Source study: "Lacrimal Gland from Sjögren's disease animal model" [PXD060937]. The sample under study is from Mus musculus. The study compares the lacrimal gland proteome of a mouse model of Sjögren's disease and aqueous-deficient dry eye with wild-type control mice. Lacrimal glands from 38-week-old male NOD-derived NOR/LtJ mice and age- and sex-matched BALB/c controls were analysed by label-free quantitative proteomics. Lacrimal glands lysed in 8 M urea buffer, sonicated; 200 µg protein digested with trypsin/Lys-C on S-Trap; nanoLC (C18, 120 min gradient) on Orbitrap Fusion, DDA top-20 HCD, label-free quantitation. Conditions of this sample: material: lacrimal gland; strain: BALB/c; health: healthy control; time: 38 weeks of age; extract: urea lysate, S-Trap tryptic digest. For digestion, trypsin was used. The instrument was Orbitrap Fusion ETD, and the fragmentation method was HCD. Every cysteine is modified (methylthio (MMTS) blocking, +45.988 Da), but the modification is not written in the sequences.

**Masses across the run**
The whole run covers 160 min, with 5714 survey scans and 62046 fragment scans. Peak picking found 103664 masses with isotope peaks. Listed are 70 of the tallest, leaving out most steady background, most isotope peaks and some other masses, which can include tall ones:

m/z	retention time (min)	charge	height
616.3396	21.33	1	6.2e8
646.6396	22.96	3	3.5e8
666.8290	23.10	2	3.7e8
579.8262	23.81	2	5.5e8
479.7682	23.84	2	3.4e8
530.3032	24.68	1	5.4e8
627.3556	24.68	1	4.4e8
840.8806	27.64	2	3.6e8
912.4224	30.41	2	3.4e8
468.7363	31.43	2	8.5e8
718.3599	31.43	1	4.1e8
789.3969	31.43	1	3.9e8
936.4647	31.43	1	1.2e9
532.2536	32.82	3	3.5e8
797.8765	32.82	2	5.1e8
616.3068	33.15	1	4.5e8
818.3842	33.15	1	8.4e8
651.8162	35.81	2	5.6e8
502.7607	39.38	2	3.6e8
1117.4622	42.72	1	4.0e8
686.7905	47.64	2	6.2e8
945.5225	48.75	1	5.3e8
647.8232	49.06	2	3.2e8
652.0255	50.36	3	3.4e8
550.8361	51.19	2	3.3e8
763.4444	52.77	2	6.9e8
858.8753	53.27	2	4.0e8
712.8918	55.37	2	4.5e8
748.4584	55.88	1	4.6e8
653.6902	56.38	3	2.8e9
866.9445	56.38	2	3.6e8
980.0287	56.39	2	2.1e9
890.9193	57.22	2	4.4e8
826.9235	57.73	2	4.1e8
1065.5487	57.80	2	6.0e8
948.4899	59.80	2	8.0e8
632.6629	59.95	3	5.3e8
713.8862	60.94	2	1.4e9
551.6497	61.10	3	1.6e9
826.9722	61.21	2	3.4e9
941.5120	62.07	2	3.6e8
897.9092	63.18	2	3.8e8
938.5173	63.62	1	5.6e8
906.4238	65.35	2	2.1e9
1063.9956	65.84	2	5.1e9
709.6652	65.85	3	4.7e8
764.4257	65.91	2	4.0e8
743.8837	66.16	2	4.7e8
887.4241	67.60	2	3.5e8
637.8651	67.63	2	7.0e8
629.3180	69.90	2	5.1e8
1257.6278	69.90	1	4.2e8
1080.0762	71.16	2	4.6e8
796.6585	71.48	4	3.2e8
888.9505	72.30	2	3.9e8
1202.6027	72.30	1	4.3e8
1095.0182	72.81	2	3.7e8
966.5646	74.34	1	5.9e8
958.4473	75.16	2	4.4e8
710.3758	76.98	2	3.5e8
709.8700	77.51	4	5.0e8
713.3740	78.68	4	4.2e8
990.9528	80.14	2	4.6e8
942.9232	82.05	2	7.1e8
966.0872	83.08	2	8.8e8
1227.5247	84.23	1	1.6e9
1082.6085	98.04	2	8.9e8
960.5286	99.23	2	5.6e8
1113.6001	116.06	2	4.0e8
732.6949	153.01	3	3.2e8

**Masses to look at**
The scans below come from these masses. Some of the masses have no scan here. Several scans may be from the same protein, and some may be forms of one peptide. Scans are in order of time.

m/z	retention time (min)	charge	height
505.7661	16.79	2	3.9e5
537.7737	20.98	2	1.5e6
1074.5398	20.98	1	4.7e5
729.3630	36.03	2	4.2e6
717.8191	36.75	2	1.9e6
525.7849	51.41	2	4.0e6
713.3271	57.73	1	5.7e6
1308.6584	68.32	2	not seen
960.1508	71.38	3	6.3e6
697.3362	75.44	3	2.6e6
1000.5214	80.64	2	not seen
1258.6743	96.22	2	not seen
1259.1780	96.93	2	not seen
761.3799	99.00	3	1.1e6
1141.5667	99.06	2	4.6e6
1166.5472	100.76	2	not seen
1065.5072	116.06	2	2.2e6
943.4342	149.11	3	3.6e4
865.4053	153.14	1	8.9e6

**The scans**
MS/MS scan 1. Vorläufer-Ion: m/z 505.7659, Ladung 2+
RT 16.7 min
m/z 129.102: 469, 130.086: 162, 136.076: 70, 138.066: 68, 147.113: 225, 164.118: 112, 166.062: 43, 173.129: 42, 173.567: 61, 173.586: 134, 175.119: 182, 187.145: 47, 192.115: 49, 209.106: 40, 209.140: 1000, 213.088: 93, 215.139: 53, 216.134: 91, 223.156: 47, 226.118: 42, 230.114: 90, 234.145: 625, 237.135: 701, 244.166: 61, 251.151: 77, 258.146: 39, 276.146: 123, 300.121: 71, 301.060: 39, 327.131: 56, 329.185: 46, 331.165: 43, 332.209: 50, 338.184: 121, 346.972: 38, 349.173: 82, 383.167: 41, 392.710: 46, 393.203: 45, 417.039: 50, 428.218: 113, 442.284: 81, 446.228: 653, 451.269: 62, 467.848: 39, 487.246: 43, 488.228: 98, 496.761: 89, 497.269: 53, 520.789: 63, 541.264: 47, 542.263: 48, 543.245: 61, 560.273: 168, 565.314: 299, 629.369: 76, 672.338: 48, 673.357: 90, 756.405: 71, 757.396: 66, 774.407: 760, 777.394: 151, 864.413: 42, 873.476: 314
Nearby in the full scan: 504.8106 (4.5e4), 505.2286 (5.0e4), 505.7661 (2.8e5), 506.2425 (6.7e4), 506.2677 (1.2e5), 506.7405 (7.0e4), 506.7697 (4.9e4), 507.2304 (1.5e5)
Best candidate: HVTLNPDSK
Match confidence: firm, 99%
Runners-up: none
Peak identities: y1-H2O at 129.102, y1-NH3 at 130.086, y1 at 147.113, int. TL-CO at 187.145, a2 at 209.140, int. PD at 213.088, int. TL at 215.139, y2-H2O at 216.134, y2 at 234.145, b2 at 237.135, int. PDS at 300.121, int. NPD at 327.131, int. TLN at 329.185, y3-H2O at 331.165, b3 at 338.184, y3 at 349.173, y4-H2O at 428.218, y4 at 446.228, b4 at 451.269, parent-H2O++ at 496.761, y5-H2O at 542.263, y5-NH3 at 543.245, y5 at 560.273, b5 at 565.314, y6 at 673.357, y7-H2O at 756.405, y7 at 774.407, b7 at 777.394, b8 at 864.413, y8 at 873.476

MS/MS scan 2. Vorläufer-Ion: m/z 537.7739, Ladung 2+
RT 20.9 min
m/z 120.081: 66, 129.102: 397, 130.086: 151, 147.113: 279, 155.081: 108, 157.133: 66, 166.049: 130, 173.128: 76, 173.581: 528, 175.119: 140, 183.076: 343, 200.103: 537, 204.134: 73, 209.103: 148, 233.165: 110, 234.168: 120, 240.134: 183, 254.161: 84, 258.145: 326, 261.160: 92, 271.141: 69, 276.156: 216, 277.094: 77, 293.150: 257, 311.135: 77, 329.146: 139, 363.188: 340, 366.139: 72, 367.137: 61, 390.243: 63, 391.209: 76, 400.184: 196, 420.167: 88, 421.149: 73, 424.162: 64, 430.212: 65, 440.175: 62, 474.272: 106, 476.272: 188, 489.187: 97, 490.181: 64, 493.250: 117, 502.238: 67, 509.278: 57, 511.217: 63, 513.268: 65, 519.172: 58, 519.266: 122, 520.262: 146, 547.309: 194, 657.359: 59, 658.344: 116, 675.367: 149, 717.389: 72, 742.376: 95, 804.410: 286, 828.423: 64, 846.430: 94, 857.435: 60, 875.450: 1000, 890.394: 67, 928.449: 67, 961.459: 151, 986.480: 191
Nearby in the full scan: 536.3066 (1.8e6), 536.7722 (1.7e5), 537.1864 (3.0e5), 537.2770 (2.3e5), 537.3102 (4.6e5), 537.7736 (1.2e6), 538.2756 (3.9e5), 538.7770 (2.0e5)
Best candidate: AQAEQALSEK
Match confidence: firm, 99%
Runners-up: none
Peak identities: y1-H2O at 129.102, y1-NH3 at 130.086, y1 at 147.113, b2-NH3 at 183.076, b2 at 200.103, y2-H2O at 258.145, b3 at 271.141, y2 at 276.156, int. QAE-H2O at 311.135, int. QAE at 329.146, y3 at 363.188, b4 at 400.184, y4 at 476.272, y9-H2O++ at 493.250, b5-NH3 at 511.217, y5 at 547.309, y6-H2O at 657.359, y6-NH3 at 658.344, y6 at 675.367, y7 at 804.410, y8-H2O at 857.435, y8 at 875.450, y9-NH3 at 986.480

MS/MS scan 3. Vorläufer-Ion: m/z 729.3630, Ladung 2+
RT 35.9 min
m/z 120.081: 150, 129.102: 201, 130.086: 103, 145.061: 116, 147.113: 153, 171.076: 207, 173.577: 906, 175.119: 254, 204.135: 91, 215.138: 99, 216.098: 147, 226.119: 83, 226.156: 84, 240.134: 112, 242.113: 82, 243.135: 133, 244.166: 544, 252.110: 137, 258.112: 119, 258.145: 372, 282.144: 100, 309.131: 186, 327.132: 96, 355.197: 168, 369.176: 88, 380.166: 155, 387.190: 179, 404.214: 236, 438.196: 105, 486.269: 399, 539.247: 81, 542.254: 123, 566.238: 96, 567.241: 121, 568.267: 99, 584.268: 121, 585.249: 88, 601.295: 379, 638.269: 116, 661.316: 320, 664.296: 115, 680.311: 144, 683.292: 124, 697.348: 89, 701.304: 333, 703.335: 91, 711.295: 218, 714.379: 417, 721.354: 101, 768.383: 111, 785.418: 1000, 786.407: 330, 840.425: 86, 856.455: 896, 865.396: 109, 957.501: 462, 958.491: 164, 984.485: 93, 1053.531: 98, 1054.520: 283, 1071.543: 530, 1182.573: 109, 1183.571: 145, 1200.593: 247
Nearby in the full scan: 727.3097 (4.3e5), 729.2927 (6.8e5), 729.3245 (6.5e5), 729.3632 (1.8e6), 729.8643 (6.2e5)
Best candidate: SGLENTAALDNQPK
Match confidence: firm, 99%
Runners-up: none
Peak identities: y1-H2O at 129.102, y1-NH3 at 130.086, b2 at 145.061, y1 at 147.113, int. LE-CO at 215.138, int. NT at 216.098, int. QP at 226.119, y2-H2O at 226.156, b3-H2O at 240.134, int. LE at 243.135, y2 at 244.166, b3 at 258.145, y3-NH3 at 355.197, b4-H2O at 369.176, b4 at 387.190, y4 at 486.269, b6-H2O at 584.268, b6-NH3 at 585.249, y5 at 601.295, y6-NH3 at 697.348, y6 at 714.379, y7-NH3 at 768.383, y7 at 785.418, y8 at 856.455, y9 at 957.501, y10-H2O at 1053.531, y10-NH3 at 1054.520, y10 at 1071.543, y11-H2O at 1182.573, y11-NH3 at 1183.571, y11 at 1200.593

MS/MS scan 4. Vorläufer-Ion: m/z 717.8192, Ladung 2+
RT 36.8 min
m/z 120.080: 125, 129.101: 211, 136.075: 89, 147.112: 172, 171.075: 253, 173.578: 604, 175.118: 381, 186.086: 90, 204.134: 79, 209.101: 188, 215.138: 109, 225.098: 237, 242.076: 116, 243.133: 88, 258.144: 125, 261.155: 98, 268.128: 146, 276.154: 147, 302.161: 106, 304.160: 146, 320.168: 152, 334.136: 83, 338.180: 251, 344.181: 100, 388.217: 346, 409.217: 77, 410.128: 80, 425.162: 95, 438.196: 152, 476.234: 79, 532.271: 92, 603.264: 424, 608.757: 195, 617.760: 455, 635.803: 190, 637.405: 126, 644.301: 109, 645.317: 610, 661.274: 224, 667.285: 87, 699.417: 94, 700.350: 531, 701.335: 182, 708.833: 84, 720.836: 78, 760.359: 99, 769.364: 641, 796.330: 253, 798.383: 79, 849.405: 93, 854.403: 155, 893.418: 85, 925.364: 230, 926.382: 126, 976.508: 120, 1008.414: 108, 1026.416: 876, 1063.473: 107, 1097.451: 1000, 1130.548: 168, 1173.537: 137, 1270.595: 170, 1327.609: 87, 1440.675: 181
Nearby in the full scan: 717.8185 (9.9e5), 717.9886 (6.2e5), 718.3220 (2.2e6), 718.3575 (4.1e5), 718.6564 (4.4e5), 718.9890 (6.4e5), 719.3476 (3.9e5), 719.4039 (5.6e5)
Best candidate: ISHATEELETCR
Match confidence: firm, 99%
Runners-up: none
Peak identities: y1 at 175.118, b3-H2O at 320.168, b3 at 338.180, int. LET at 344.181, b4 at 409.217, y3 at 425.162, y10-H2O++ at 608.757, y10++ at 617.760, y11++ at 661.274, y5 at 667.285, y6 at 796.330, y7 at 925.364, y8-H2O at 1008.414, y8 at 1026.416, y9 at 1097.451

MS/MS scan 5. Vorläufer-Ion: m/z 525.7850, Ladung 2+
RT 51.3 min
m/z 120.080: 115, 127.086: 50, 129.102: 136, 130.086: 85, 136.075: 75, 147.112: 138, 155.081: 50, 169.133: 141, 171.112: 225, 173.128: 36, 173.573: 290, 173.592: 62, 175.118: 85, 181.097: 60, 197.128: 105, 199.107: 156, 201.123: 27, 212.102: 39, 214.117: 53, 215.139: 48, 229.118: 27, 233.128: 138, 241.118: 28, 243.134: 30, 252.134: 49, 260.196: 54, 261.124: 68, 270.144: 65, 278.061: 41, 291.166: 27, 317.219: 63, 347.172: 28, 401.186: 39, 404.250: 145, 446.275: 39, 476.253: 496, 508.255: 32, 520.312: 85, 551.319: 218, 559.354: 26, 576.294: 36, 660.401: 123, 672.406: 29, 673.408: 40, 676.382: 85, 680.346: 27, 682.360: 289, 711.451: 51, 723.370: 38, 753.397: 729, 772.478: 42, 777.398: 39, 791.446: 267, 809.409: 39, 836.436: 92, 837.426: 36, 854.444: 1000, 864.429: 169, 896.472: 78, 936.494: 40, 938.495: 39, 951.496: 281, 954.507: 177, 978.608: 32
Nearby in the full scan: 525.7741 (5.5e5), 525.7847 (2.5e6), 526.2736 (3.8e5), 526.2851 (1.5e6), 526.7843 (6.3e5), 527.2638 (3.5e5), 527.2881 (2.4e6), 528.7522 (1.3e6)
Best candidate: VPTAMFSGLK
Match confidence: firm, 99%
Runners-up: none
Peak identities: imm(F) at 120.080, y1-H2O at 129.102, y1-NH3 at 130.086, y1 at 147.112, a2 at 169.133, int. GL at 171.112, int. PT-H2O at 181.097, b2 at 197.128, int. PT at 199.107, int. PTA-H2O at 252.134, y2 at 260.196, int. PTA at 270.144, y3 at 317.219, int. PTAM at 401.186, y4 at 404.250, y9++ at 476.253, y5 at 551.319, y6 at 682.360, y7 at 753.397, y8-H2O at 836.436, y8 at 854.444, y9 at 951.496

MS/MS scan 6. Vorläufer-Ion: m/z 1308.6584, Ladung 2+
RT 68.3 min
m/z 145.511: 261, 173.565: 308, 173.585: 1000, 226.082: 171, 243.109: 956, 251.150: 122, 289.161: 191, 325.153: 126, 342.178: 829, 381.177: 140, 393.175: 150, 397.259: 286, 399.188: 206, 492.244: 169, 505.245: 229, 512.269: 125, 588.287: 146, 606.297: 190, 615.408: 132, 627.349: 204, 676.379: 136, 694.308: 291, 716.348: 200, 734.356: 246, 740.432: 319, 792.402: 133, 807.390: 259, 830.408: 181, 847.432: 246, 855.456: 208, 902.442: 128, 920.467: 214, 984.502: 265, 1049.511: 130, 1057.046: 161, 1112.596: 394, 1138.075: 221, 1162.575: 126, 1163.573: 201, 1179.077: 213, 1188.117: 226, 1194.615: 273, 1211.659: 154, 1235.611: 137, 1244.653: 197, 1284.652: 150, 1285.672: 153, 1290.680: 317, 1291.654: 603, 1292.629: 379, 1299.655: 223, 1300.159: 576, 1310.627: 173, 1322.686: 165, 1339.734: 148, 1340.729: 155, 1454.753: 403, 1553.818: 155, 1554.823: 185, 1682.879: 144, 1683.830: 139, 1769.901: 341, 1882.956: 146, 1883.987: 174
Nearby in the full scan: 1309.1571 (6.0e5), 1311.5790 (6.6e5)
Best candidate: NQVYTQLSEVDQVKEDLTEHIK
Match confidence: firm, 99%
Runners-up: none
Peak identities: b2-NH3 at 226.082, b2 at 243.109, int. HI at 251.150, b3-NH3 at 325.153, b3 at 342.178, int. YTQ at 393.175, y3 at 397.259, int. QVYT at 492.244, b4 at 505.245, b5-H2O at 588.287, b5 at 606.297, y5 at 627.349, b6-H2O at 716.348, b6 at 734.356, y6 at 740.432, b7-NH3 at 830.408, b7 at 847.432, y7 at 855.456, y8 at 984.502, y9 at 1112.596, y19++ at 1138.075, b10 at 1162.575, b20++ at 1179.077, y10 at 1211.659, b21++ at 1235.611, parent-H2O++ at 1299.655, parent-NH3++ at 1300.159, y11-NH3 at 1322.686, y11 at 1339.734, y11 iso1 at 1340.729, y12 at 1454.753, y13 at 1553.818, y13 iso1 at 1554.823, y14 at 1682.879, y15 at 1769.901, y16 at 1882.956

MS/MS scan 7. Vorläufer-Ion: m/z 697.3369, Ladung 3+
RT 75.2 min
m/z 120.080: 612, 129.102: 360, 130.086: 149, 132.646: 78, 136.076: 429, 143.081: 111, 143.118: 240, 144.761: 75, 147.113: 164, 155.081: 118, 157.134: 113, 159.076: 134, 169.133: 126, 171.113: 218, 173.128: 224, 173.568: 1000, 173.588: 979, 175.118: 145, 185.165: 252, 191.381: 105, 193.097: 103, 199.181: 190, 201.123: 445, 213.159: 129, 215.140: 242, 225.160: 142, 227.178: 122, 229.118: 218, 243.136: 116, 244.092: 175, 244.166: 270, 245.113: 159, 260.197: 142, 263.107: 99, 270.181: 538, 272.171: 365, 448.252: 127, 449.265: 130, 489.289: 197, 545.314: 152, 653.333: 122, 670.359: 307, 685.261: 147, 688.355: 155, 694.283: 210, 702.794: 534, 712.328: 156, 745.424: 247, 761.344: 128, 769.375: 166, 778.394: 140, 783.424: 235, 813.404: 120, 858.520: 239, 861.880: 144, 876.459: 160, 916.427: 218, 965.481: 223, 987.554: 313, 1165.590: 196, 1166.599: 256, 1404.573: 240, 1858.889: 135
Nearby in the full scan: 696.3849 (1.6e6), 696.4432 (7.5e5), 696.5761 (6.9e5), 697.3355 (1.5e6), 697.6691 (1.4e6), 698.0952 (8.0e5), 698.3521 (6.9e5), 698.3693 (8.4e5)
Best candidate: GLVVLGFPCNQFGHQENGK
Match confidence: good, 90%
Runners-up: none
Peak identities: imm(F) at 120.080, y1-H2O at 129.102, y1-NH3 at 130.086, a2 at 143.118, y1 at 147.113, b2 at 171.113, b3 at 270.181, y12-NH3++ at 694.283, y12++ at 702.794, y8 at 916.427, y12 at 1404.573

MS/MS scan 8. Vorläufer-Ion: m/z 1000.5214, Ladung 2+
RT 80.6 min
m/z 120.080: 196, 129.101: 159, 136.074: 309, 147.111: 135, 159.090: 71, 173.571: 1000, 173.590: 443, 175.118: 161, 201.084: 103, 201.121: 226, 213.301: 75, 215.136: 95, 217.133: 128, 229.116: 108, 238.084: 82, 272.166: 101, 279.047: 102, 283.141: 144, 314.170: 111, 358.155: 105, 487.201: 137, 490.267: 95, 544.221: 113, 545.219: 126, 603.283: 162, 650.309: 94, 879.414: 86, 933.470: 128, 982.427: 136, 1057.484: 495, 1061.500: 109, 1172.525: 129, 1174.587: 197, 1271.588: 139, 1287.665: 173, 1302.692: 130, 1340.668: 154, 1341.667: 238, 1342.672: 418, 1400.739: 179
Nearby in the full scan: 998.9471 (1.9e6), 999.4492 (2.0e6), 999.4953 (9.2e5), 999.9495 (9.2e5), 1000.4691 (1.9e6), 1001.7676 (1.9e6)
Best candidate: LEDEILLLEEKLEEER
Match confidence: good, 90%
Runners-up: none
Peak identities: y1 at 175.118, a2 at 215.136, b3 at 358.155, b4 at 487.201, y4-H2O at 544.221, y4-NH3 at 545.219, y8 at 1061.500, y9 at 1174.587, y10 at 1287.665, y11 at 1400.739

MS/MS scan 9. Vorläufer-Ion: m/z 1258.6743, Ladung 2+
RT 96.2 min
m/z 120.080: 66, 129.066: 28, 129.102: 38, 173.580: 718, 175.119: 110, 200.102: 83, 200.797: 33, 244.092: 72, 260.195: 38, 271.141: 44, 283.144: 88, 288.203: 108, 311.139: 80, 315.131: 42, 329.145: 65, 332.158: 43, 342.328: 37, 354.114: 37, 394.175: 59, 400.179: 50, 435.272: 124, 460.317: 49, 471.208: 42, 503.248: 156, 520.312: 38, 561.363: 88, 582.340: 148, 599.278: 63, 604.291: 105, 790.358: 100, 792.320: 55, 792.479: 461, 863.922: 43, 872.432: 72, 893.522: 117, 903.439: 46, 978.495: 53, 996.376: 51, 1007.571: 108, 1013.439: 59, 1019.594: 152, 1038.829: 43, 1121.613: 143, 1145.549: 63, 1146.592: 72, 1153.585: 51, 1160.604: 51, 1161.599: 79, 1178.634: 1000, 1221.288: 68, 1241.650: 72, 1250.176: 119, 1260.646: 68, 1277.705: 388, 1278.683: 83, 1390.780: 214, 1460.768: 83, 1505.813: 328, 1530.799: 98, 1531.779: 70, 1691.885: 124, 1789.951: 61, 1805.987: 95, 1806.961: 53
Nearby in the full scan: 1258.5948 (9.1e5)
Relative to scan 2, this peptide measures about 1441.80 Da heavier. The peaks in common include scan 2's b2, b3 and b4.
Best candidate: AQAEQALSEKESQIETLVTSLLK
Match confidence: good, 90%
Runners-up: none
Peak identities: y1-H2O at 129.102, b2 at 200.102, y2 at 260.195, b3 at 271.141, b4 at 400.179, y4 at 460.317, y5 at 561.363, b6 at 599.278, b16-NH3++ at 863.922, b16++ at 872.432, b18++ at 978.495, parent-NH3++ at 1250.176
Likely co-fragmented peptide: FYTEDGNWDLVGNNTPIFFIR/2 at m/z 1259.60, with y1 at 175.119, y2 at 288.203, b2 at 311.139, y3 at 435.272, y4 at 582.340, y6 at 792.479, y7 at 893.522, y8 at 1007.571, y9 at 1121.613, y10 at 1178.634, y11 at 1277.705, y12 at 1390.780, y13 at 1505.813, y14 at 1691.885

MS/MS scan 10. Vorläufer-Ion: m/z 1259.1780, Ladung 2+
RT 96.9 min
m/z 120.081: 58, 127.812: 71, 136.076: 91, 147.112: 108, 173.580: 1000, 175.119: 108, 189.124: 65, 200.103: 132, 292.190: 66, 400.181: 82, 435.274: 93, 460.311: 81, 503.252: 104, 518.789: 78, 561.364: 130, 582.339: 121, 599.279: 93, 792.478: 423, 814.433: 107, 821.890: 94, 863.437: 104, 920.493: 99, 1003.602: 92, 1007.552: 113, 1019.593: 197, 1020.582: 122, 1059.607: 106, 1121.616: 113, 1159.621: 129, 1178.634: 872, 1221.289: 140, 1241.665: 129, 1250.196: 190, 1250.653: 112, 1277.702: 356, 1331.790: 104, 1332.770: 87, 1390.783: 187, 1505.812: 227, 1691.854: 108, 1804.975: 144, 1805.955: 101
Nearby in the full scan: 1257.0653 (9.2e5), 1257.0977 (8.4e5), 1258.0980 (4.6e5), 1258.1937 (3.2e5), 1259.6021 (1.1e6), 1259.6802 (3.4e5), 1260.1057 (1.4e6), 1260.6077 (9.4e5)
Best candidate: AQAEQALSEKESQIETLVTSLLK with an M+1 precursor
Match confidence: good, 90%
Runners-up: none
Peak identities: y1 at 147.112, b2 at 200.103, b4 at 400.181, y4 at 460.311, y5 at 561.364, b6 at 599.279, b15++ at 821.890, y9 at 1003.602, y12 at 1331.790, y16 at 1804.975

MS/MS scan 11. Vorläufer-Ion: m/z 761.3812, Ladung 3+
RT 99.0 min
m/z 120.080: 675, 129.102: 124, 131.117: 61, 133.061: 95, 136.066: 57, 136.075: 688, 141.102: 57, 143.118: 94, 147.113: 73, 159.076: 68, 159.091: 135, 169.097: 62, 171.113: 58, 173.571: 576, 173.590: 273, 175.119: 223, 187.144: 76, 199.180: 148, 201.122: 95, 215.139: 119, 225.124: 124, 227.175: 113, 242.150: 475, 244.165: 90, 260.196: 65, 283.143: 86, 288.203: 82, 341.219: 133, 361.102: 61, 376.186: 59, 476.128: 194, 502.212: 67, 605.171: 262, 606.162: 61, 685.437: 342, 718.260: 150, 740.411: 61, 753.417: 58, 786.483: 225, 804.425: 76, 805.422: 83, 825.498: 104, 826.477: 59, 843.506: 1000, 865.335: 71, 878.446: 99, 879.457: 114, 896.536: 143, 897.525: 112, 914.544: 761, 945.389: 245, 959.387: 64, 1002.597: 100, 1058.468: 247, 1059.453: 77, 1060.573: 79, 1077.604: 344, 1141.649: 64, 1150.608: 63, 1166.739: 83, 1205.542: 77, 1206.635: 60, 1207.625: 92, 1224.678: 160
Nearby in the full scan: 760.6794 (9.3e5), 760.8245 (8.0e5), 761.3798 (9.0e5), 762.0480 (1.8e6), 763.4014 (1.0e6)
Best candidate: IQVPNCDEIFYAGTGNLLLR
Match confidence: firm, 99%
Runners-up: none
Peak identities: imm(F) at 120.080, imm(Y) at 136.075, int. GT at 159.076, y1 at 175.119, int. LL-CO at 199.180, b2-NH3 at 225.124, int. LL at 227.175, b2 at 242.150, y2 at 288.203, b3 at 341.219, int. PNC at 361.102, int. PNCD at 476.128, int. PNCDE at 605.171, y6 at 685.437, int. PNCDEI at 718.260, y7 at 786.483, y8-H2O at 825.498, y8-NH3 at 826.477, y8 at 843.506, y9-H2O at 896.536, y9-NH3 at 897.525, y9 at 914.544, b8 at 945.389, b9 at 1058.468, y10-NH3 at 1060.573, y10 at 1077.604, b10 at 1205.542, y11 at 1224.678

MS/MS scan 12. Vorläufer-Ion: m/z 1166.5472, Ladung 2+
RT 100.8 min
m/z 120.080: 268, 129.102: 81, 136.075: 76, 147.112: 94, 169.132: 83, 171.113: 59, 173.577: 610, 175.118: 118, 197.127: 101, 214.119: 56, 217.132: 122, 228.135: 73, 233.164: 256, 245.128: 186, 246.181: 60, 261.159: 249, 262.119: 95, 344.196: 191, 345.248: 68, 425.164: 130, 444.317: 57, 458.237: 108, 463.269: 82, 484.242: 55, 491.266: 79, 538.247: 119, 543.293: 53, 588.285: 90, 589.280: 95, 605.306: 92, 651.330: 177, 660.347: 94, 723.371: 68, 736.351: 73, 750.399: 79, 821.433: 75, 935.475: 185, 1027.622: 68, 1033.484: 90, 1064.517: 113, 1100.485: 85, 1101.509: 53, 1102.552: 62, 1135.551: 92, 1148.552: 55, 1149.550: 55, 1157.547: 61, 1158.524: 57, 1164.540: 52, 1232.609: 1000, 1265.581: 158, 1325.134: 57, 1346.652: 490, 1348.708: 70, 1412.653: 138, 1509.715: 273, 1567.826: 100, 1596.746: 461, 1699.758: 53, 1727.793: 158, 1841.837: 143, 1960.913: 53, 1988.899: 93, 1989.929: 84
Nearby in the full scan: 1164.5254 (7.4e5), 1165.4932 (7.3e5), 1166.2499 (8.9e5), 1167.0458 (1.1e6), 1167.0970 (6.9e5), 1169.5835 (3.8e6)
Best candidate: FPVFNMSYNPAENAVLLCTR
Match confidence: firm, 99%
Runners-up: none
Peak identities: imm(F) at 120.080, imm(Y) at 136.075, int. PV-CO at 169.132, int. AV at 171.113, y1 at 175.118, int. PV at 197.127, a2 at 217.132, b2 at 245.128, int. FN at 262.119, b3 at 344.196, y3 at 425.164, int. PVFN at 458.237, a4 at 463.269, b4 at 491.266, y4 at 538.247, b5-NH3 at 588.285, int. PVFNM at 589.280, b5 at 605.306, y5 at 651.330, b6 at 736.351, y6 at 750.399, y7 at 821.433, y8 at 935.475, y9 at 1064.517, b9 at 1100.485, y10 at 1135.551, parent-H2O++ at 1157.547, y11 at 1232.609, y12 at 1346.652, y13 at 1509.715, y14 at 1596.746, y15 at 1727.793, y16 at 1841.837, y17 at 1988.899

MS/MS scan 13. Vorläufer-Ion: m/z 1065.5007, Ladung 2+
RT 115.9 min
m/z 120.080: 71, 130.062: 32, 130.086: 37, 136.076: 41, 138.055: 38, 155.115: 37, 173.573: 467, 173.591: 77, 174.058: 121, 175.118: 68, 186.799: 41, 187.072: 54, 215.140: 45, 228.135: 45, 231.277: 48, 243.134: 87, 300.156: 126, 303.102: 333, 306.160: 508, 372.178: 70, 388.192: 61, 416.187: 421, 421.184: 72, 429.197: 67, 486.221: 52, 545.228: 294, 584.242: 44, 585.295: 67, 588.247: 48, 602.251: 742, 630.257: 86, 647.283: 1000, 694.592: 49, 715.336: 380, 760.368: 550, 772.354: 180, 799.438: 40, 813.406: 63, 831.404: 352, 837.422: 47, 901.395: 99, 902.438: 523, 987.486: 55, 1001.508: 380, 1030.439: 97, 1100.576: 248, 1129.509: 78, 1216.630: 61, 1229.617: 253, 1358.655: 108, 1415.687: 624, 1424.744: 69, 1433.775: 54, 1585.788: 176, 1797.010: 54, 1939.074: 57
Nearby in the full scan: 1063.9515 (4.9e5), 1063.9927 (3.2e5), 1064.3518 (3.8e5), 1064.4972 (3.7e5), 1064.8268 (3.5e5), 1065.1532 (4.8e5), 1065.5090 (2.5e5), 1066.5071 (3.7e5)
Best candidate: [Acetyl]-MELEGLGEEVVAALPEDMR
Match confidence: good, 90%
Runners-up: none
Peak identities: b1 at 174.058, y1 at 175.118, int. EG at 187.072, int. EL-CO at 215.140, int. GLG at 228.135, int. EL at 243.134, int. LEG at 300.156, b2 at 303.102, y2 at 306.160, int. ELE at 372.178, a3 at 388.192, b3 at 416.187, y3 at 421.184, int. ELEG at 429.197, b4 at 545.228, b5-H2O at 584.242, b5 at 602.251, y5-NH3 at 630.257, y5 at 647.283, b6 at 715.336, y6 at 760.368, b7 at 772.354, y7 at 831.404, b8 at 901.395, y8 at 902.438, y9 at 1001.508, b9 at 1030.439, y10 at 1100.576, b10 at 1129.509, y11 at 1229.617, y12 at 1358.655, y13 at 1415.687, y15 at 1585.788

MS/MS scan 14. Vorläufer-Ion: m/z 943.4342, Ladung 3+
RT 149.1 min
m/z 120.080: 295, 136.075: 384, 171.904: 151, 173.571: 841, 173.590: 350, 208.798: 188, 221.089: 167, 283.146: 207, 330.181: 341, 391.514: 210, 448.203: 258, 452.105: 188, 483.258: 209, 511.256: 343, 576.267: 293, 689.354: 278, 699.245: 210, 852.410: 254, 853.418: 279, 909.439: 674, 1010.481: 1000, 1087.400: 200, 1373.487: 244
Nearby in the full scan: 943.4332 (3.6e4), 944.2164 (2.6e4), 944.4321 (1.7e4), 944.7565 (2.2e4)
Best candidate: no peptide assigned

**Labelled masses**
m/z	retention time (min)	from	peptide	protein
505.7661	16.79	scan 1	HVTLNPDSK	Lipo1
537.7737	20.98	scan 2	AQAEQALSEK	Mia2
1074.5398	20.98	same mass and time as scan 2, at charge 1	AQAEQALSEK	Mia2
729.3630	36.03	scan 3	SGLENTAALDNQPK	Mia2
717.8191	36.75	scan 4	ISHATEELETCR	Mia2
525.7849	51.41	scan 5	VPTAMFSGLK	Lipo1
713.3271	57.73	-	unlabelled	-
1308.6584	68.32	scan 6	NQVYTQLSEVDQVKEDLTEHIK	Mia2
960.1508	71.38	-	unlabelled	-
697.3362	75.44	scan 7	GLVVLGFPCNQFGHQENGK	Gpx1
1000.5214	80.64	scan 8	LEDEILLLEEKLEEER	Mia2
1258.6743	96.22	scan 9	AQAEQALSEKESQIETLVTSLLK	Mia2
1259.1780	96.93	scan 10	AQAEQALSEKESQIETLVTSLLK with an M+1 precursor	Mia2
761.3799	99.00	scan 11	IQVPNCDEIFYAGTGNLLLR	Copa
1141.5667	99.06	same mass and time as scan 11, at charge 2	IQVPNCDEIFYAGTGNLLLR	Copa
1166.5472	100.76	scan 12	FPVFNMSYNPAENAVLLCTR	Copa
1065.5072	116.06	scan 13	[Acetyl]-MELEGLGEEVVAALPEDMR	a variant or close relative of Mia2
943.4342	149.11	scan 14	unlabelled	-
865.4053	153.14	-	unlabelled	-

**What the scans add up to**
- Scans 1 and 5: 2 peptides of Lipase (Lipo1, F6WYC8). These scans cover residues 125-133 and 330-339 of its 399 residues.
- Scans 2, 3, 4, 6, 8, 9, 10 and 13: 7 peptides of Melanoma inhibitory activity protein 2 (Mia2, Q91ZV0) or of its close relatives.
- Scans 11 and 12: 2 peptides of Coatomer subunit alpha (Copa, Q8CIE6). These scans cover residues 363-382 and 448-467 of its 1224 residues.